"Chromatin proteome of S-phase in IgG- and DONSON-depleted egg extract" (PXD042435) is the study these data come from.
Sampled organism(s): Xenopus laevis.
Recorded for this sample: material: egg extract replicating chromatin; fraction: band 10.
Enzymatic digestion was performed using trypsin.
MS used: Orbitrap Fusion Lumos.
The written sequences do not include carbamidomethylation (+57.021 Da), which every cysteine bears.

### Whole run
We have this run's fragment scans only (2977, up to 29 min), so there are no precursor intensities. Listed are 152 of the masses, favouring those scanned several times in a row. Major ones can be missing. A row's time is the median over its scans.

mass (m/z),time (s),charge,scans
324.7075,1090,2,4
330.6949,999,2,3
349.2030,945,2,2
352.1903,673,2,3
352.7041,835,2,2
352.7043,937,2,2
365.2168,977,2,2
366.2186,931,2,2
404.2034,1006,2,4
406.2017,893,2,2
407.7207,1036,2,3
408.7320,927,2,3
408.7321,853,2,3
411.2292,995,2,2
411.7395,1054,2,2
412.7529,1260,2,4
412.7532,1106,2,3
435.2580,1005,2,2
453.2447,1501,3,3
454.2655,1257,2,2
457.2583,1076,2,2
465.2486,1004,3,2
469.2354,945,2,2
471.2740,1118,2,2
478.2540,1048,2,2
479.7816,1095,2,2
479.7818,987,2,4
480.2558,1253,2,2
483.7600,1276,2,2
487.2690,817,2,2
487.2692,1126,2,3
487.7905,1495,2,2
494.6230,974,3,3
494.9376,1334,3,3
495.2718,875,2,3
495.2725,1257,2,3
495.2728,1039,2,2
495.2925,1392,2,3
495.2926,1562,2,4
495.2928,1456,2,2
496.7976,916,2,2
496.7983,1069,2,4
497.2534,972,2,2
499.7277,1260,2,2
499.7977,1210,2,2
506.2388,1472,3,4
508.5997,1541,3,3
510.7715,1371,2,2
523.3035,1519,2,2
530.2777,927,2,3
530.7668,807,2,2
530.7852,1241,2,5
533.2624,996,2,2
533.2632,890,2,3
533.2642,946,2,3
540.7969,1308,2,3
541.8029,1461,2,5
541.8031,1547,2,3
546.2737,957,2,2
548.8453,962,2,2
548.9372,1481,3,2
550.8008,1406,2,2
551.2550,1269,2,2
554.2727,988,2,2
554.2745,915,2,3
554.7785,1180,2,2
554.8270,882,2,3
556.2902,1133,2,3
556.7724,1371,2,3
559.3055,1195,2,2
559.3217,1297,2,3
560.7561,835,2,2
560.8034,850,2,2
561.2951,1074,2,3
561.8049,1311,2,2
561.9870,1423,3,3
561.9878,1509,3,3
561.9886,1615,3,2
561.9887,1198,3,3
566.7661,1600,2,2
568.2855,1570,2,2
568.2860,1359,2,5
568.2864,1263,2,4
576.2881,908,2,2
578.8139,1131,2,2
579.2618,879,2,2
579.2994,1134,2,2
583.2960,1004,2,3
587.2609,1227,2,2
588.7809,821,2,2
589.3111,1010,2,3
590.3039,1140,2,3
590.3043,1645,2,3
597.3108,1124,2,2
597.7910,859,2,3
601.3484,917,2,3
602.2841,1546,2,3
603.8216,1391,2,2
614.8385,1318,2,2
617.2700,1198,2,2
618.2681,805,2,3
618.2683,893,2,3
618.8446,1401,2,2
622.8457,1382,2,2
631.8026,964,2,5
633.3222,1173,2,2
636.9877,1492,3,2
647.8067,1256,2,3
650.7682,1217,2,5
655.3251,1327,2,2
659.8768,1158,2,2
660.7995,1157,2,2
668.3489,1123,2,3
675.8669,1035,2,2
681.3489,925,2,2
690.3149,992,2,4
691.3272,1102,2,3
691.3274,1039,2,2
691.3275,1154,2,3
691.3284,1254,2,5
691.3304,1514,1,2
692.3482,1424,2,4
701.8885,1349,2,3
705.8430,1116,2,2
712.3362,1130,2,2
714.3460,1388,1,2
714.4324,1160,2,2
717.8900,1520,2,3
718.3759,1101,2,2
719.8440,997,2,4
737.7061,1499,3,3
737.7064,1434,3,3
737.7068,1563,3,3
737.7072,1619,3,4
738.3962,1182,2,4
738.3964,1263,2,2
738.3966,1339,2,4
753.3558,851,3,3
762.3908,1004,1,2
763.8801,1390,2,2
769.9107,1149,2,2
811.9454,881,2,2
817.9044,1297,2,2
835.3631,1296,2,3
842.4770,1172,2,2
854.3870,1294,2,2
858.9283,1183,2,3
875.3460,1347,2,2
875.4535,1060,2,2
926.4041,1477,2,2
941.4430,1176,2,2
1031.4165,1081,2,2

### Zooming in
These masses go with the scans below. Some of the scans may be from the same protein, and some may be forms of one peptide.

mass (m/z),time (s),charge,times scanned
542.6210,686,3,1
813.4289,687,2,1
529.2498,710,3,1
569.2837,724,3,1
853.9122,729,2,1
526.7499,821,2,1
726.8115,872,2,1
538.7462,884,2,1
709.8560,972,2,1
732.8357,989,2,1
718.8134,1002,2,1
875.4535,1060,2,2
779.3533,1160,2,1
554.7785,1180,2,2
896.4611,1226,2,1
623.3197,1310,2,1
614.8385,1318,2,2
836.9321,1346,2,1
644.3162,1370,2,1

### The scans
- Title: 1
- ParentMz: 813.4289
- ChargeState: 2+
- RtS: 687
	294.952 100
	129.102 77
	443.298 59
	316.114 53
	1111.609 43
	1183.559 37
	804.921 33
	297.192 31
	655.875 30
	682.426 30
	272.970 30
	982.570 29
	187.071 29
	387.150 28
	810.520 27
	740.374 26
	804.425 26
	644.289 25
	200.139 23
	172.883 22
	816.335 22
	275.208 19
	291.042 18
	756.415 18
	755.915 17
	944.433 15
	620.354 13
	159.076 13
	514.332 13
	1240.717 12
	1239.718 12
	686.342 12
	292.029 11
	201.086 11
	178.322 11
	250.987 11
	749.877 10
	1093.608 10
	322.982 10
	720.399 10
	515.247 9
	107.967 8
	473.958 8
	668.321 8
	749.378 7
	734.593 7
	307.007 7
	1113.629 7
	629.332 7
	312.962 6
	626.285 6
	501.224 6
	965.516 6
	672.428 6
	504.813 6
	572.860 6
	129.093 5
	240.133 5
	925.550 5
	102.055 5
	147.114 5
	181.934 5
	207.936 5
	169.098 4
Proposed peptides:
  DAEAKEGDKPAAPAKK (confidence 0.99)
Source protein: Protein B4-like (h1-8.L, A0A1L8GPI9)
Ions assigned: 102.055 imm(E) | 129.102 y1-H2O | 147.114 y1 | 159.076 a2 | 169.098 PA internal | 187.071 b2 | 200.139 AK internal | 201.086 AE internal | 240.133 PAA internal | 275.208 y2 | 297.192 KPA internal | 316.114 b3 | 387.150 b4 | 443.298 y4 | 514.332 y5 | 515.247 b5 | 620.354 y12 2+ | 626.285 b6-H2O | 644.289 b6 | 655.875 y13 2+ | 682.426 y7 | 720.399 y14 2+ | 740.374 b15 2+ | 755.915 y15 2+ | 756.415 y15 2+ isotope | 804.425 p-H2O 2+ | 804.921 p-NH3 2+ | 810.520 y8 | 816.335 b8 | 925.550 y9 | 944.433 b9 | 982.570 y10 | 1093.608 y11-H2O | 1111.609 y11 | 1183.559 b12 | 1239.718 y12 | 1240.717 y12 isotope

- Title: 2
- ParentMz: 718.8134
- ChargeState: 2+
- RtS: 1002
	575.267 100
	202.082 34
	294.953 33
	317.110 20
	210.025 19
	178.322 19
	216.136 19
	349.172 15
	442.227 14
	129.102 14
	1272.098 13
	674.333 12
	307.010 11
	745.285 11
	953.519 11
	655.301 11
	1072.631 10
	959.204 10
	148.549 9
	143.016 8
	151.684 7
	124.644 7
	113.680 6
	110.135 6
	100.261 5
Proposed peptides:
  NSDMDTVVPESKD (confidence 0.90)
Source protein: Centromere protein S (cenps, Q6NRI8)
Ions assigned: 202.082 b2 | 216.136 SK internal | 317.110 b3 | 349.172 y3 | 442.227 PESK internal | 575.267 y5 | 674.333 y6 | 745.285 b7-H2O

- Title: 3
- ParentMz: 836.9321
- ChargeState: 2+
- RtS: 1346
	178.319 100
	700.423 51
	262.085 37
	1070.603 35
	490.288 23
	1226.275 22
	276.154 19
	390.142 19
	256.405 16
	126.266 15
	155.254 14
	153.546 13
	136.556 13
Proposed peptides:
  NM(ox)QNVEQLPLTLEK (confidence 0.90)
Source protein: Proteasome subunit beta (psmb1.S, Q7ZYL1)
Ions assigned: 262.085 b2 | 276.154 y2 | 390.142 b3 | 490.288 y4 | 700.423 y6 | 1070.603 y9

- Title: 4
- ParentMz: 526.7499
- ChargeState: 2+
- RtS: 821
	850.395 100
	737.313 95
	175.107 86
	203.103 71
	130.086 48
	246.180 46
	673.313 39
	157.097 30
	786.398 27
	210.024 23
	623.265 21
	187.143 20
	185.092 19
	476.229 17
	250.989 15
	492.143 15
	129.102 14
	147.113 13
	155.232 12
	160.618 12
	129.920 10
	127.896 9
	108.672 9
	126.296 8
Proposed peptides:
  TTINM(ox)DDVK (confidence 0.99)
Source protein: Centromere protein S (cenps, Q6NRI8)
Ions assigned: 129.102 y1-H2O | 130.086 y1-NH3 | 147.113 y1 | 175.107 a2 | 185.092 b2-H2O | 203.103 b2 | 246.180 y2 | 476.229 y4 | 623.265 y5 | 673.313 y6-CH4SO | 737.313 y6 | 786.398 y7-CH4SO | 850.395 y7

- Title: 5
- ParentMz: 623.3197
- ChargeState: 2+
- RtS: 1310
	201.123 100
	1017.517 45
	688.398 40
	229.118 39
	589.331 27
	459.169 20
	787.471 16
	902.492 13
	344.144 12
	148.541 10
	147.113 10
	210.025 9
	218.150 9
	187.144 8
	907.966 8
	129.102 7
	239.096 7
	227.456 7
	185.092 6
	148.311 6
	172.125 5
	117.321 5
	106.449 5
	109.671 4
Proposed peptides:
  DLDDVVNSGLAK (confidence 0.99)
Source protein: Large ribosomal subunit protein P2 (XELAEV_18011978mg, A0A974HXZ6)
Ions assigned: 129.102 y1-H2O | 147.113 y1 | 201.123 a2 | 218.150 y2 | 229.118 b2 | 344.144 b3 | 459.169 b4 | 589.331 y6 | 688.398 y7 | 787.471 y8 | 902.492 y9 | 1017.517 y10

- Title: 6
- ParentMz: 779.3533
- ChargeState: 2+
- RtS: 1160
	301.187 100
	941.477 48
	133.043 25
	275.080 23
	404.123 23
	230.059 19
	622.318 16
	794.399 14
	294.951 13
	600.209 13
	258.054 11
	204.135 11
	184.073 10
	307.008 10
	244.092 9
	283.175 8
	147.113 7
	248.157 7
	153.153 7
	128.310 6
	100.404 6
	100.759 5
Proposed peptides:
  CNENVFATTGYPGK (confidence 0.99)
Source protein: Nucleoporin Nup37 (nup37.L, Q66IZ6)
Ions assigned: 133.043 a1 | 147.113 y1 | 204.135 y2 | 244.092 NE internal | 258.054 b2-NH3 | 275.080 b2 | 283.175 y3-H2O | 301.187 y3 | 404.123 b3 | 600.209 b5-NH3 | 622.318 y6 | 794.399 y8 | 941.477 y9

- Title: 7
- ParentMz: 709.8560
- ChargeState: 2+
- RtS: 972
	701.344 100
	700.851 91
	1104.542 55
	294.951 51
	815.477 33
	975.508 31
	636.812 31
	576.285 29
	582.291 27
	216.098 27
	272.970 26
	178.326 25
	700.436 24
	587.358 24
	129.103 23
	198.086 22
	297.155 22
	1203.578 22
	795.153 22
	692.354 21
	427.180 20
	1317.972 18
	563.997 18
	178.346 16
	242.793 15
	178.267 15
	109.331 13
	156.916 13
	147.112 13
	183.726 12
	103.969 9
Proposed peptides:
  QSVECDINGLRK (confidence 0.99)
Source protein: Keratin, type I cytoskeletal 19 (krt19.L, Q6IRP5) (or a close relative)
Ions assigned: 129.103 y1-H2O | 147.112 y1 | 198.086 b2-H2O | 216.098 b2 | 297.155 b3-H2O | 427.180 b4-NH3 | 587.358 y5 | 636.812 b11 2+ | 700.436 y6 | 700.851 p-H2O 2+ | 701.344 p-NH3 2+ | 815.477 y7 | 975.508 y8 | 1104.542 y9

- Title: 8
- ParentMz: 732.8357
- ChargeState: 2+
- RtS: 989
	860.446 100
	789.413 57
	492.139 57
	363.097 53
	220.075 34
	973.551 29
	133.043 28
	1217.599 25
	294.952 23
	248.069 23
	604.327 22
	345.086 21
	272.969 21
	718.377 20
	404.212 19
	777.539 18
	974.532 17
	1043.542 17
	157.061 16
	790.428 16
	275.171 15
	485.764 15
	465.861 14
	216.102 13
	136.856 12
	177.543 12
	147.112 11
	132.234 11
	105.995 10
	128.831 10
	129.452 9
Proposed peptides:
  CSDEIAANSLEQK (confidence 0.99)
Source protein: Centromere protein S (cenps, Q6NRI8)
Ions assigned: 133.043 a1 | 147.112 y1 | 220.075 a2 | 248.069 b2 | 275.171 y2 | 345.086 b3-H2O | 363.097 b3 | 404.212 y3 | 492.139 b4 | 604.327 y5 | 718.377 y6 | 789.413 y7 | 860.446 y8 | 1217.599 y11

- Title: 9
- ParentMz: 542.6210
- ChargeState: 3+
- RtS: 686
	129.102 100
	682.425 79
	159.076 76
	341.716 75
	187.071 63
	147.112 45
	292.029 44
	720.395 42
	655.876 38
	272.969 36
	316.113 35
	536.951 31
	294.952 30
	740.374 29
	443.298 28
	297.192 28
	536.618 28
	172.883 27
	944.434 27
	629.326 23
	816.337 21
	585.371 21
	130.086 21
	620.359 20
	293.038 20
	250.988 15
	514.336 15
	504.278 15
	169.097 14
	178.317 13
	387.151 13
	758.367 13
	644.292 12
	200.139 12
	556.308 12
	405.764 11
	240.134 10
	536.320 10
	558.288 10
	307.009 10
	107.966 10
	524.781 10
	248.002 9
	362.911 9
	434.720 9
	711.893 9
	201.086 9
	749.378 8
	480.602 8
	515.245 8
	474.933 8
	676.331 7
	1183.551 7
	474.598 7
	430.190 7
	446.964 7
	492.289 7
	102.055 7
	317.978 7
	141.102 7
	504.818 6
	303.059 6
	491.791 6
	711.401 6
Same neutral mass as scan 1, in a different charge state and at about the same time. Shared peaks include scan 1's b15 2+, y1, y4, y5, y7, y12 2+, y13 2+ and y14 2+.
Proposed peptides:
  DAEAKEGDKPAAPAKK (confidence 0.99)
Source protein: Protein B4-like (h1-8.L, A0A1L8GPI9)
Ions assigned: 102.055 imm(E) | 129.102 y1-H2O | 130.086 y1-NH3 | 141.102 PA-CO internal | 147.112 y1 | 159.076 a2 | 169.097 PA internal | 187.071 b2 | 200.139 AK internal | 201.086 AE internal | 240.134 PAA internal | 297.192 KPA internal | 316.113 b3 | 341.716 y7 2+ | 387.151 b4 | 405.764 y8 2+ | 430.190 KEGD internal | 443.298 y4 | 480.602 y14 3+ | 491.791 y10 2+ | 492.289 y10 2+ isotope | 504.278 y15 3+ | 514.336 y5 | 515.245 b5 | 536.320 PAAPAK internal | 536.618 p-H2O 3+ | 536.951 p-NH3 3+ | 556.308 y11 2+ | 585.371 y6 | 620.359 y12 2+ | 644.292 b6 | 655.876 y13 2+ | 676.331 b14 2+ | 682.425 y7 | 711.401 y14-H2O 2+ | 720.395 y14 2+ | 740.374 b15 2+ | 816.337 b8 | 944.434 b9 | 1183.551 b12

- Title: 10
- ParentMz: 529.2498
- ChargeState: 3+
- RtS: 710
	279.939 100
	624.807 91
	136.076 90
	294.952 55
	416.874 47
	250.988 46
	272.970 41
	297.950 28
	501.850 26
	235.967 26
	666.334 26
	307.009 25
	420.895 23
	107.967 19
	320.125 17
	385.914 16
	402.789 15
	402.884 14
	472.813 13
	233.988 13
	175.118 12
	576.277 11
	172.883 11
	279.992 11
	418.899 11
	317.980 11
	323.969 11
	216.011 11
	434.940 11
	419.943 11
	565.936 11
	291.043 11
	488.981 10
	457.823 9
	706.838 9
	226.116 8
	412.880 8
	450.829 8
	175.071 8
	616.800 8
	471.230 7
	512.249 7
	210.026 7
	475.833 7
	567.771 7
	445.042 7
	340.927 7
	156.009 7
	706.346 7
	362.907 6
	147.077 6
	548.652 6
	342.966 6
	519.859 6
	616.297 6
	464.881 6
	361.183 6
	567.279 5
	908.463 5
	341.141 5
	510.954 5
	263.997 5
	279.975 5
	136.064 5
Proposed peptides:
  SSYPQDNKPAHADR (confidence 0.99)
Source protein: Nucleoporin Nup37 (nup37.L, Q66IZ6)
Ions assigned: 136.076 imm(Y) | 147.077 a2 | 175.071 b2 | 175.118 y1 | 320.125 b3-H2O | 361.183 y3 | 416.874 y11 3+ | 471.230 y12 3+ | 512.249 y9 2+ | 567.279 y10-H2O 2+ | 567.771 y10-NH3 2+ | 576.277 y10 2+ | 616.297 y11-NH3 2+ | 616.800 y11-NH3 2+ isotope | 624.807 y11 2+ | 666.334 y6 | 706.346 y12 2+ | 908.463 y8

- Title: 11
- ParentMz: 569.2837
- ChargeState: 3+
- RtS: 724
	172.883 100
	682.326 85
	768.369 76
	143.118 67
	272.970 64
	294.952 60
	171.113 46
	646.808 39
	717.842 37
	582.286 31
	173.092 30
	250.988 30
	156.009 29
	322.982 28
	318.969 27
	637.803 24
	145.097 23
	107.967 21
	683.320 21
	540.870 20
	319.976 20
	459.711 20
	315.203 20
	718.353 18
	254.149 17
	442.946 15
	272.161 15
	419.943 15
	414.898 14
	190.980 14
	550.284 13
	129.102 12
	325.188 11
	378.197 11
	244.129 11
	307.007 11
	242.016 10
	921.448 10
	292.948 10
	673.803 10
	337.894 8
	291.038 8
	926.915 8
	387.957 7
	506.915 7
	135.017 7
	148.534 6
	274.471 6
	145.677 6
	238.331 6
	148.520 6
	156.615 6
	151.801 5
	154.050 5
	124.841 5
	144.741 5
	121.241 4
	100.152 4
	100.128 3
Proposed peptides:
  AVTAAEGGKENGAATGSSK (confidence 0.90)
Source protein: Protein B4-like (h1-8.L, A0A1L8GPI9)
Ions assigned: 129.102 y1-H2O | 143.118 a2 | 171.113 b2 | 244.129 TAA internal | 254.149 b3-H2O | 272.161 b3 | 325.188 b4-H2O | 378.197 y4 | 550.284 y6 | 582.286 y13 2+ | 637.803 y14-H2O 2+ | 646.808 y14 2+ | 682.326 y15 2+ | 717.842 y16 2+ | 768.369 y17 2+

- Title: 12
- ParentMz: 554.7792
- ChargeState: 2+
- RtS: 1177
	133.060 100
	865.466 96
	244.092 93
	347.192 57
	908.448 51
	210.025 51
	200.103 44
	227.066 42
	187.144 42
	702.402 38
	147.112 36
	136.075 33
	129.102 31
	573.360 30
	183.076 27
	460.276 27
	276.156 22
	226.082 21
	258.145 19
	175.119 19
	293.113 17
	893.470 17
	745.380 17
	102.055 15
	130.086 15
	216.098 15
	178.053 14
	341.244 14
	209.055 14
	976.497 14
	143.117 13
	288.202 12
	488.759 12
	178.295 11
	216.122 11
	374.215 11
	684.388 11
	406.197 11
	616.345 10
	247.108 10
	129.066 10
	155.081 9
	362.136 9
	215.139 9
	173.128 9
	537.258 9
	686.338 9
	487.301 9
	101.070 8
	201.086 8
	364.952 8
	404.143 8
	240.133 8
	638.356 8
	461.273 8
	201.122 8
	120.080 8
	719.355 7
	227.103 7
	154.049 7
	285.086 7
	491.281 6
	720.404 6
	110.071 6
Proposed peptides:
  DQYELLAEK (confidence 0.99)
Source protein: Keratin, type I cytoskeletal 19 (krt19.L, Q6IRP5) (or a close relative)
Ions assigned: 101.070 imm(Q) | 102.055 imm(E) | 129.102 y1-H2O | 130.086 y1-NH3 | 136.075 imm(Y) | 147.112 y1 | 183.076 AE-H2O internal | 201.086 AE internal | 216.098 a2 | 226.082 b2-H2O | 227.066 b2-NH3 | 244.092 b2 | 258.145 y2-H2O | 276.156 y2 | 293.113 YE internal | 347.192 y3 | 406.197 YEL internal | 460.276 y4 | 573.360 y5 | 684.388 y6-H2O | 702.402 y6 | 865.466 y7 | 976.497 y8-NH3

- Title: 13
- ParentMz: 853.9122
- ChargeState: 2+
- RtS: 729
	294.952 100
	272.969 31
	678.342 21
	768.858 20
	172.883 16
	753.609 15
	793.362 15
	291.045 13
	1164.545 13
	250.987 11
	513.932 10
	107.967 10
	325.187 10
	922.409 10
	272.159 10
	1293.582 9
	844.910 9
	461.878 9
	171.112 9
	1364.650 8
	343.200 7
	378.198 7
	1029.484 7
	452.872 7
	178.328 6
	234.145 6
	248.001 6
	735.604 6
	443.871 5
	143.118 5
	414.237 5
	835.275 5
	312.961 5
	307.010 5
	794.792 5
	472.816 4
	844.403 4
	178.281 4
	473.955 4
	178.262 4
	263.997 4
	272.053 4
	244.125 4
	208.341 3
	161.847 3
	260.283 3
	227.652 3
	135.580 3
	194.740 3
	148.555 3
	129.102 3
Against scan 11, the neutral mass is about 0.98 Da heavier. Shared peaks include scan 11's b2, b3 and y4. Moved by the same mass, divided by the ion's charge: scan 11's y17 2+ to 768.858.
Proposed peptides:
  AVTAAEGGKEN(deam)GAATGSSK (confidence 0.99)
Source protein: Protein B4-like (h1-8.L, A0A1L8GPI9)
Ions assigned: 129.102 y1-H2O | 143.118 a2 | 171.112 b2 | 234.145 y2 | 272.159 b3 | 325.187 b4-H2O | 343.200 b4 | 378.198 y4 | 414.237 b5 | 678.342 y8 | 768.858 y17 2+ | 793.362 y9 | 844.910 p-H2O 2+ | 922.409 y10 | 1029.484 b11 | 1164.545 y13 | 1293.582 y14 | 1364.650 y15

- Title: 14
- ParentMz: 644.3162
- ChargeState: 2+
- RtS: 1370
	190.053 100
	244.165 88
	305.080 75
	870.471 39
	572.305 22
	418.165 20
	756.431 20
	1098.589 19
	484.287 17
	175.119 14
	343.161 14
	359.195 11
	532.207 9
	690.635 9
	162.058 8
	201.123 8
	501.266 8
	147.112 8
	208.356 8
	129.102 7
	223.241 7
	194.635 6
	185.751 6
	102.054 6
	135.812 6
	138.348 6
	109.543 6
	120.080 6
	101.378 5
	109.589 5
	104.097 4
Proposed peptides:
  (ac)-M(ox)DLNLAAAADPK (confidence 0.99)
Source protein: Immortalization up-regulated protein-like (c8h19orf33.L, A0A8J0TBG6)
Ions assigned: 129.102 y1-H2O | 147.112 y1 | 162.058 a1 | 190.053 b1 | 244.165 y2 | 305.080 b2 | 343.161 DLN internal | 359.195 y3 | 418.165 b3 | 501.266 y5 | 532.207 b4 | 572.305 y6 | 756.431 y8 | 870.471 y9 | 1098.589 y11

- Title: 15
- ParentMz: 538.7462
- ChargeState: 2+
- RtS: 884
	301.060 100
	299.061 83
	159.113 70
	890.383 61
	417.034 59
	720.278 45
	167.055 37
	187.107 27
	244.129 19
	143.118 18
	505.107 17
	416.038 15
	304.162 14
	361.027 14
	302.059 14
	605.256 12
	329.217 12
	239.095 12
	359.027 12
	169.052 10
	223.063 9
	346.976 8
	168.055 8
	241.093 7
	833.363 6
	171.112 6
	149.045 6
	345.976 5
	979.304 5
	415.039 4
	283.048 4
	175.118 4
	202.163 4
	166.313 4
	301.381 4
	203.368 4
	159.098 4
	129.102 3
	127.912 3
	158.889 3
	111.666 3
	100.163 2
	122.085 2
Proposed peptides:
  SVGIDADDER (confidence 0.99)
Source protein: Large ribosomal subunit protein P2 (XELAEV_18011978mg, A0A974HXZ6)
Ions assigned: 159.113 a2 | 175.118 y1 | 187.107 b2 | 244.129 b3 | 304.162 y2 | 605.256 y5 | 720.278 y6 | 833.363 y7 | 890.383 y8

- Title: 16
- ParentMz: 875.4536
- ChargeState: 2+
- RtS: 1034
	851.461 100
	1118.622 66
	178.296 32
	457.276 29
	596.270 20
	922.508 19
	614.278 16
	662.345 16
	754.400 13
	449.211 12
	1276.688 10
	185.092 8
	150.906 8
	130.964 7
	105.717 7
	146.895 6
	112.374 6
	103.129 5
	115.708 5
Proposed peptides:
  AATTESAPVAPPAEPAAAK (confidence 0.90)
Source protein: Histone H1B-like (LOC121398060, A0A8J1LUZ2)
Ions assigned: 457.276 y5 | 614.278 b7-H2O | 754.400 y8 | 851.461 y9 | 922.508 y10 | 1118.622 y12 | 1276.688 y14

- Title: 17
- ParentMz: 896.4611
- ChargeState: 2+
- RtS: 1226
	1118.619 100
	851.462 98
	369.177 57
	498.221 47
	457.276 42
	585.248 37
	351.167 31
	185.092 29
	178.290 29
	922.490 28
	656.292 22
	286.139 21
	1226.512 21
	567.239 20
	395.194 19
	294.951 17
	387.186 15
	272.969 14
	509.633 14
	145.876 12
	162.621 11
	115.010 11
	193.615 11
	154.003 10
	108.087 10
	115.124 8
Against scan 16, this peptide measures about 42.01 Da heavier. Recurring here: that scan's y5, y9, y10 and y12.
Proposed peptides:
  (ac)-AATTESAPVAPPAEPAAAK (confidence 0.90)
Source protein: Histone H1B-like (LOC121398060, A0A8J1LUZ2)
Ions assigned: 185.092 b2 | 286.139 b3 | 369.177 b4-H2O | 387.186 b4 | 395.194 PPAE internal | 457.276 y5 | 498.221 b5-H2O | 585.248 b6-H2O | 656.292 b7-H2O | 851.462 y9 | 922.490 y10 | 1118.619 y12

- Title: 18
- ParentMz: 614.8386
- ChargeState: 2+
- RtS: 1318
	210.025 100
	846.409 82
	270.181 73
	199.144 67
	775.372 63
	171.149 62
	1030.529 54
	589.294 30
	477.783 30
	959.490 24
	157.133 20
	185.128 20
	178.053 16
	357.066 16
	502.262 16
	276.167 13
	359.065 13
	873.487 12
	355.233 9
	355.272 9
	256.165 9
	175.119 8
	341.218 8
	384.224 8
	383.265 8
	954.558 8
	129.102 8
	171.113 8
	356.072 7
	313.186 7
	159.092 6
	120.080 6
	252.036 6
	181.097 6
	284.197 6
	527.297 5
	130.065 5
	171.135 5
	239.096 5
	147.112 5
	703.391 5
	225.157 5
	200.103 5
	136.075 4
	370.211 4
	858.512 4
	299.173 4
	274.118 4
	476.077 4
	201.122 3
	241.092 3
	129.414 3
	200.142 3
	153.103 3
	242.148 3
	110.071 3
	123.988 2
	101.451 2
Proposed peptides:
  VVAIAWSPETR (confidence 0.99)
Source protein: Nucleoporin Nup37 (nup37.L, Q66IZ6)
Ions assigned: 157.133 AI-CO internal | 159.092 imm(W) | 171.113 VA internal | 171.149 a2 | 175.119 y1 | 185.128 AI internal | 199.144 b2 | 256.165 AIA internal | 270.181 b3 | 274.118 WS internal | 276.167 y2 | 284.197 VAI internal | 355.233 VAIA internal | 355.272 a4 | 383.265 b4 | 502.262 y4 | 589.294 y5 | 775.372 y6 | 846.409 y7 | 959.490 y8 | 1030.529 y9

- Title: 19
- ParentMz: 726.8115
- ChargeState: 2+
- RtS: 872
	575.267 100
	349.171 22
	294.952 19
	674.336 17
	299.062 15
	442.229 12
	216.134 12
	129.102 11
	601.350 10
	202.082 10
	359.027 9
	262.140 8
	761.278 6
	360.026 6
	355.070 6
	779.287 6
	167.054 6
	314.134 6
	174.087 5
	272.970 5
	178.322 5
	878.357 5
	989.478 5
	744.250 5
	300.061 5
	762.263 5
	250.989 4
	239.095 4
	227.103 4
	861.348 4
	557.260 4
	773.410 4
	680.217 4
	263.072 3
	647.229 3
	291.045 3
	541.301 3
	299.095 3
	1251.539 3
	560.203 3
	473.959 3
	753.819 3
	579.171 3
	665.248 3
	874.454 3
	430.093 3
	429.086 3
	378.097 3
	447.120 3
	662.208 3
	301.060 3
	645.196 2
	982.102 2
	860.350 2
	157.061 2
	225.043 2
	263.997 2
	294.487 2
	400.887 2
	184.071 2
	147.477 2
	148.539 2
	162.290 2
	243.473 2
Against scan 2, the neutral mass is about 16.00 Da heavier. Shared peaks include scan 2's b2, y3, y5 and y6.
Proposed peptides:
  NSDM(ox)DTVVPESKD (confidence 0.99)
Source protein: Centromere protein S (cenps, Q6NRI8)
Ions assigned: 174.087 a2 | 184.071 b2-H2O | 202.082 b2 | 216.134 SK internal | 227.103 PE internal | 262.140 y2 | 263.072 DM(ox) internal | 299.095 b3-H2O | 314.134 PES internal | 349.171 y3 | 378.097 DM(ox)D internal | 442.229 PESK internal | 447.120 b4-NH3 | 557.260 y5-H2O | 575.267 y5 | 579.171 b5 | 662.208 b6-H2O | 674.336 y6 | 680.217 b6 | 761.278 b7-H2O | 762.263 b7-NH3 | 773.410 y7 | 779.287 b7 | 860.350 b8-H2O | 874.454 y8 | 878.357 b8 | 989.478 y9 | 1251.539 y11

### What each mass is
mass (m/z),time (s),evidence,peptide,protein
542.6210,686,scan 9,DAEAKEGDKPAAPAKK,h1-8.L
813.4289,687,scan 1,DAEAKEGDKPAAPAKK,h1-8.L
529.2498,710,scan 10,SSYPQDNKPAHADR,nup37.L
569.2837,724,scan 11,AVTAAEGGKENGAATGSSK,h1-8.L
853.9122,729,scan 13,AVTAAEGGKEN(deam)GAATGSSK,h1-8.L
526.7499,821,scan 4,TTINM(ox)DDVK,cenps
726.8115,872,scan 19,NSDM(ox)DTVVPESKD,cenps
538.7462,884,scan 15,SVGIDADDER,Large ribosomal subunit protein P2 (A0A974HXZ6)
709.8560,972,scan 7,QSVECDINGLRK,krt19.L (or a close relative)
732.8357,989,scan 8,CSDEIAANSLEQK,cenps
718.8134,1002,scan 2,NSDMDTVVPESKD,cenps
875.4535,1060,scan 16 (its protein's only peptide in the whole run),AATTESAPVAPPAEPAAAK,Histone H1B-like (A0A8J1LUZ2) (rests on one peptide)
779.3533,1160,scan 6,CNENVFATTGYPGK,nup37.L
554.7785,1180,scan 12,DQYELLAEK,krt19.L (or a close relative)
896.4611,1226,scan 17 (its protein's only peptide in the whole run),(ac)-AATTESAPVAPPAEPAAAK,Histone H1B-like (A0A8J1LUZ2) (rests on one peptide)
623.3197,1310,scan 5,DLDDVVNSGLAK,Large ribosomal subunit protein P2 (A0A974HXZ6)
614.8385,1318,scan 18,VVAIAWSPETR,nup37.L
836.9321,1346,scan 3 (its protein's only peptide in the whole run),NM(ox)QNVEQLPLTLEK,psmb1.S (rests on one peptide)
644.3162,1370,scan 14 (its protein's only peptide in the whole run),(ac)-M(ox)DLNLAAAADPK,c8h19orf33.L (rests on one peptide)

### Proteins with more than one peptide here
- Scans 1, 9, 11 and 13: 2 peptides of Protein B4-like (h1-8.L, A0A1L8GPI9). These scans cover residues 6-24 and 183-198 of its 250 residues.
- Scans 2, 4, 8 and 19: 3 peptides of Centromere protein S (cenps, Q6NRI8). These scans cover residues 71-79, 95-107 and 123-135 of its 135 residues.
- Scans 5 and 15: 2 peptides of Large ribosomal subunit protein P2 (XELAEV_18011978mg, A0A974HXZ6). These scans cover residues 53-62 and 74-85 of its 135 residues.
- Scans 6, 10 and 18: 3 peptides of Nucleoporin Nup37 (nup37.L, Q66IZ6). These scans cover residues 75-85, 240-253 and 262-275 of its 326 residues.
- Scans 7 and 12: 2 peptides of Keratin, type I cytoskeletal 19 (krt19.L, Q6IRP5). These scans cover residues 201-212 and 278-286 of its 412 residues.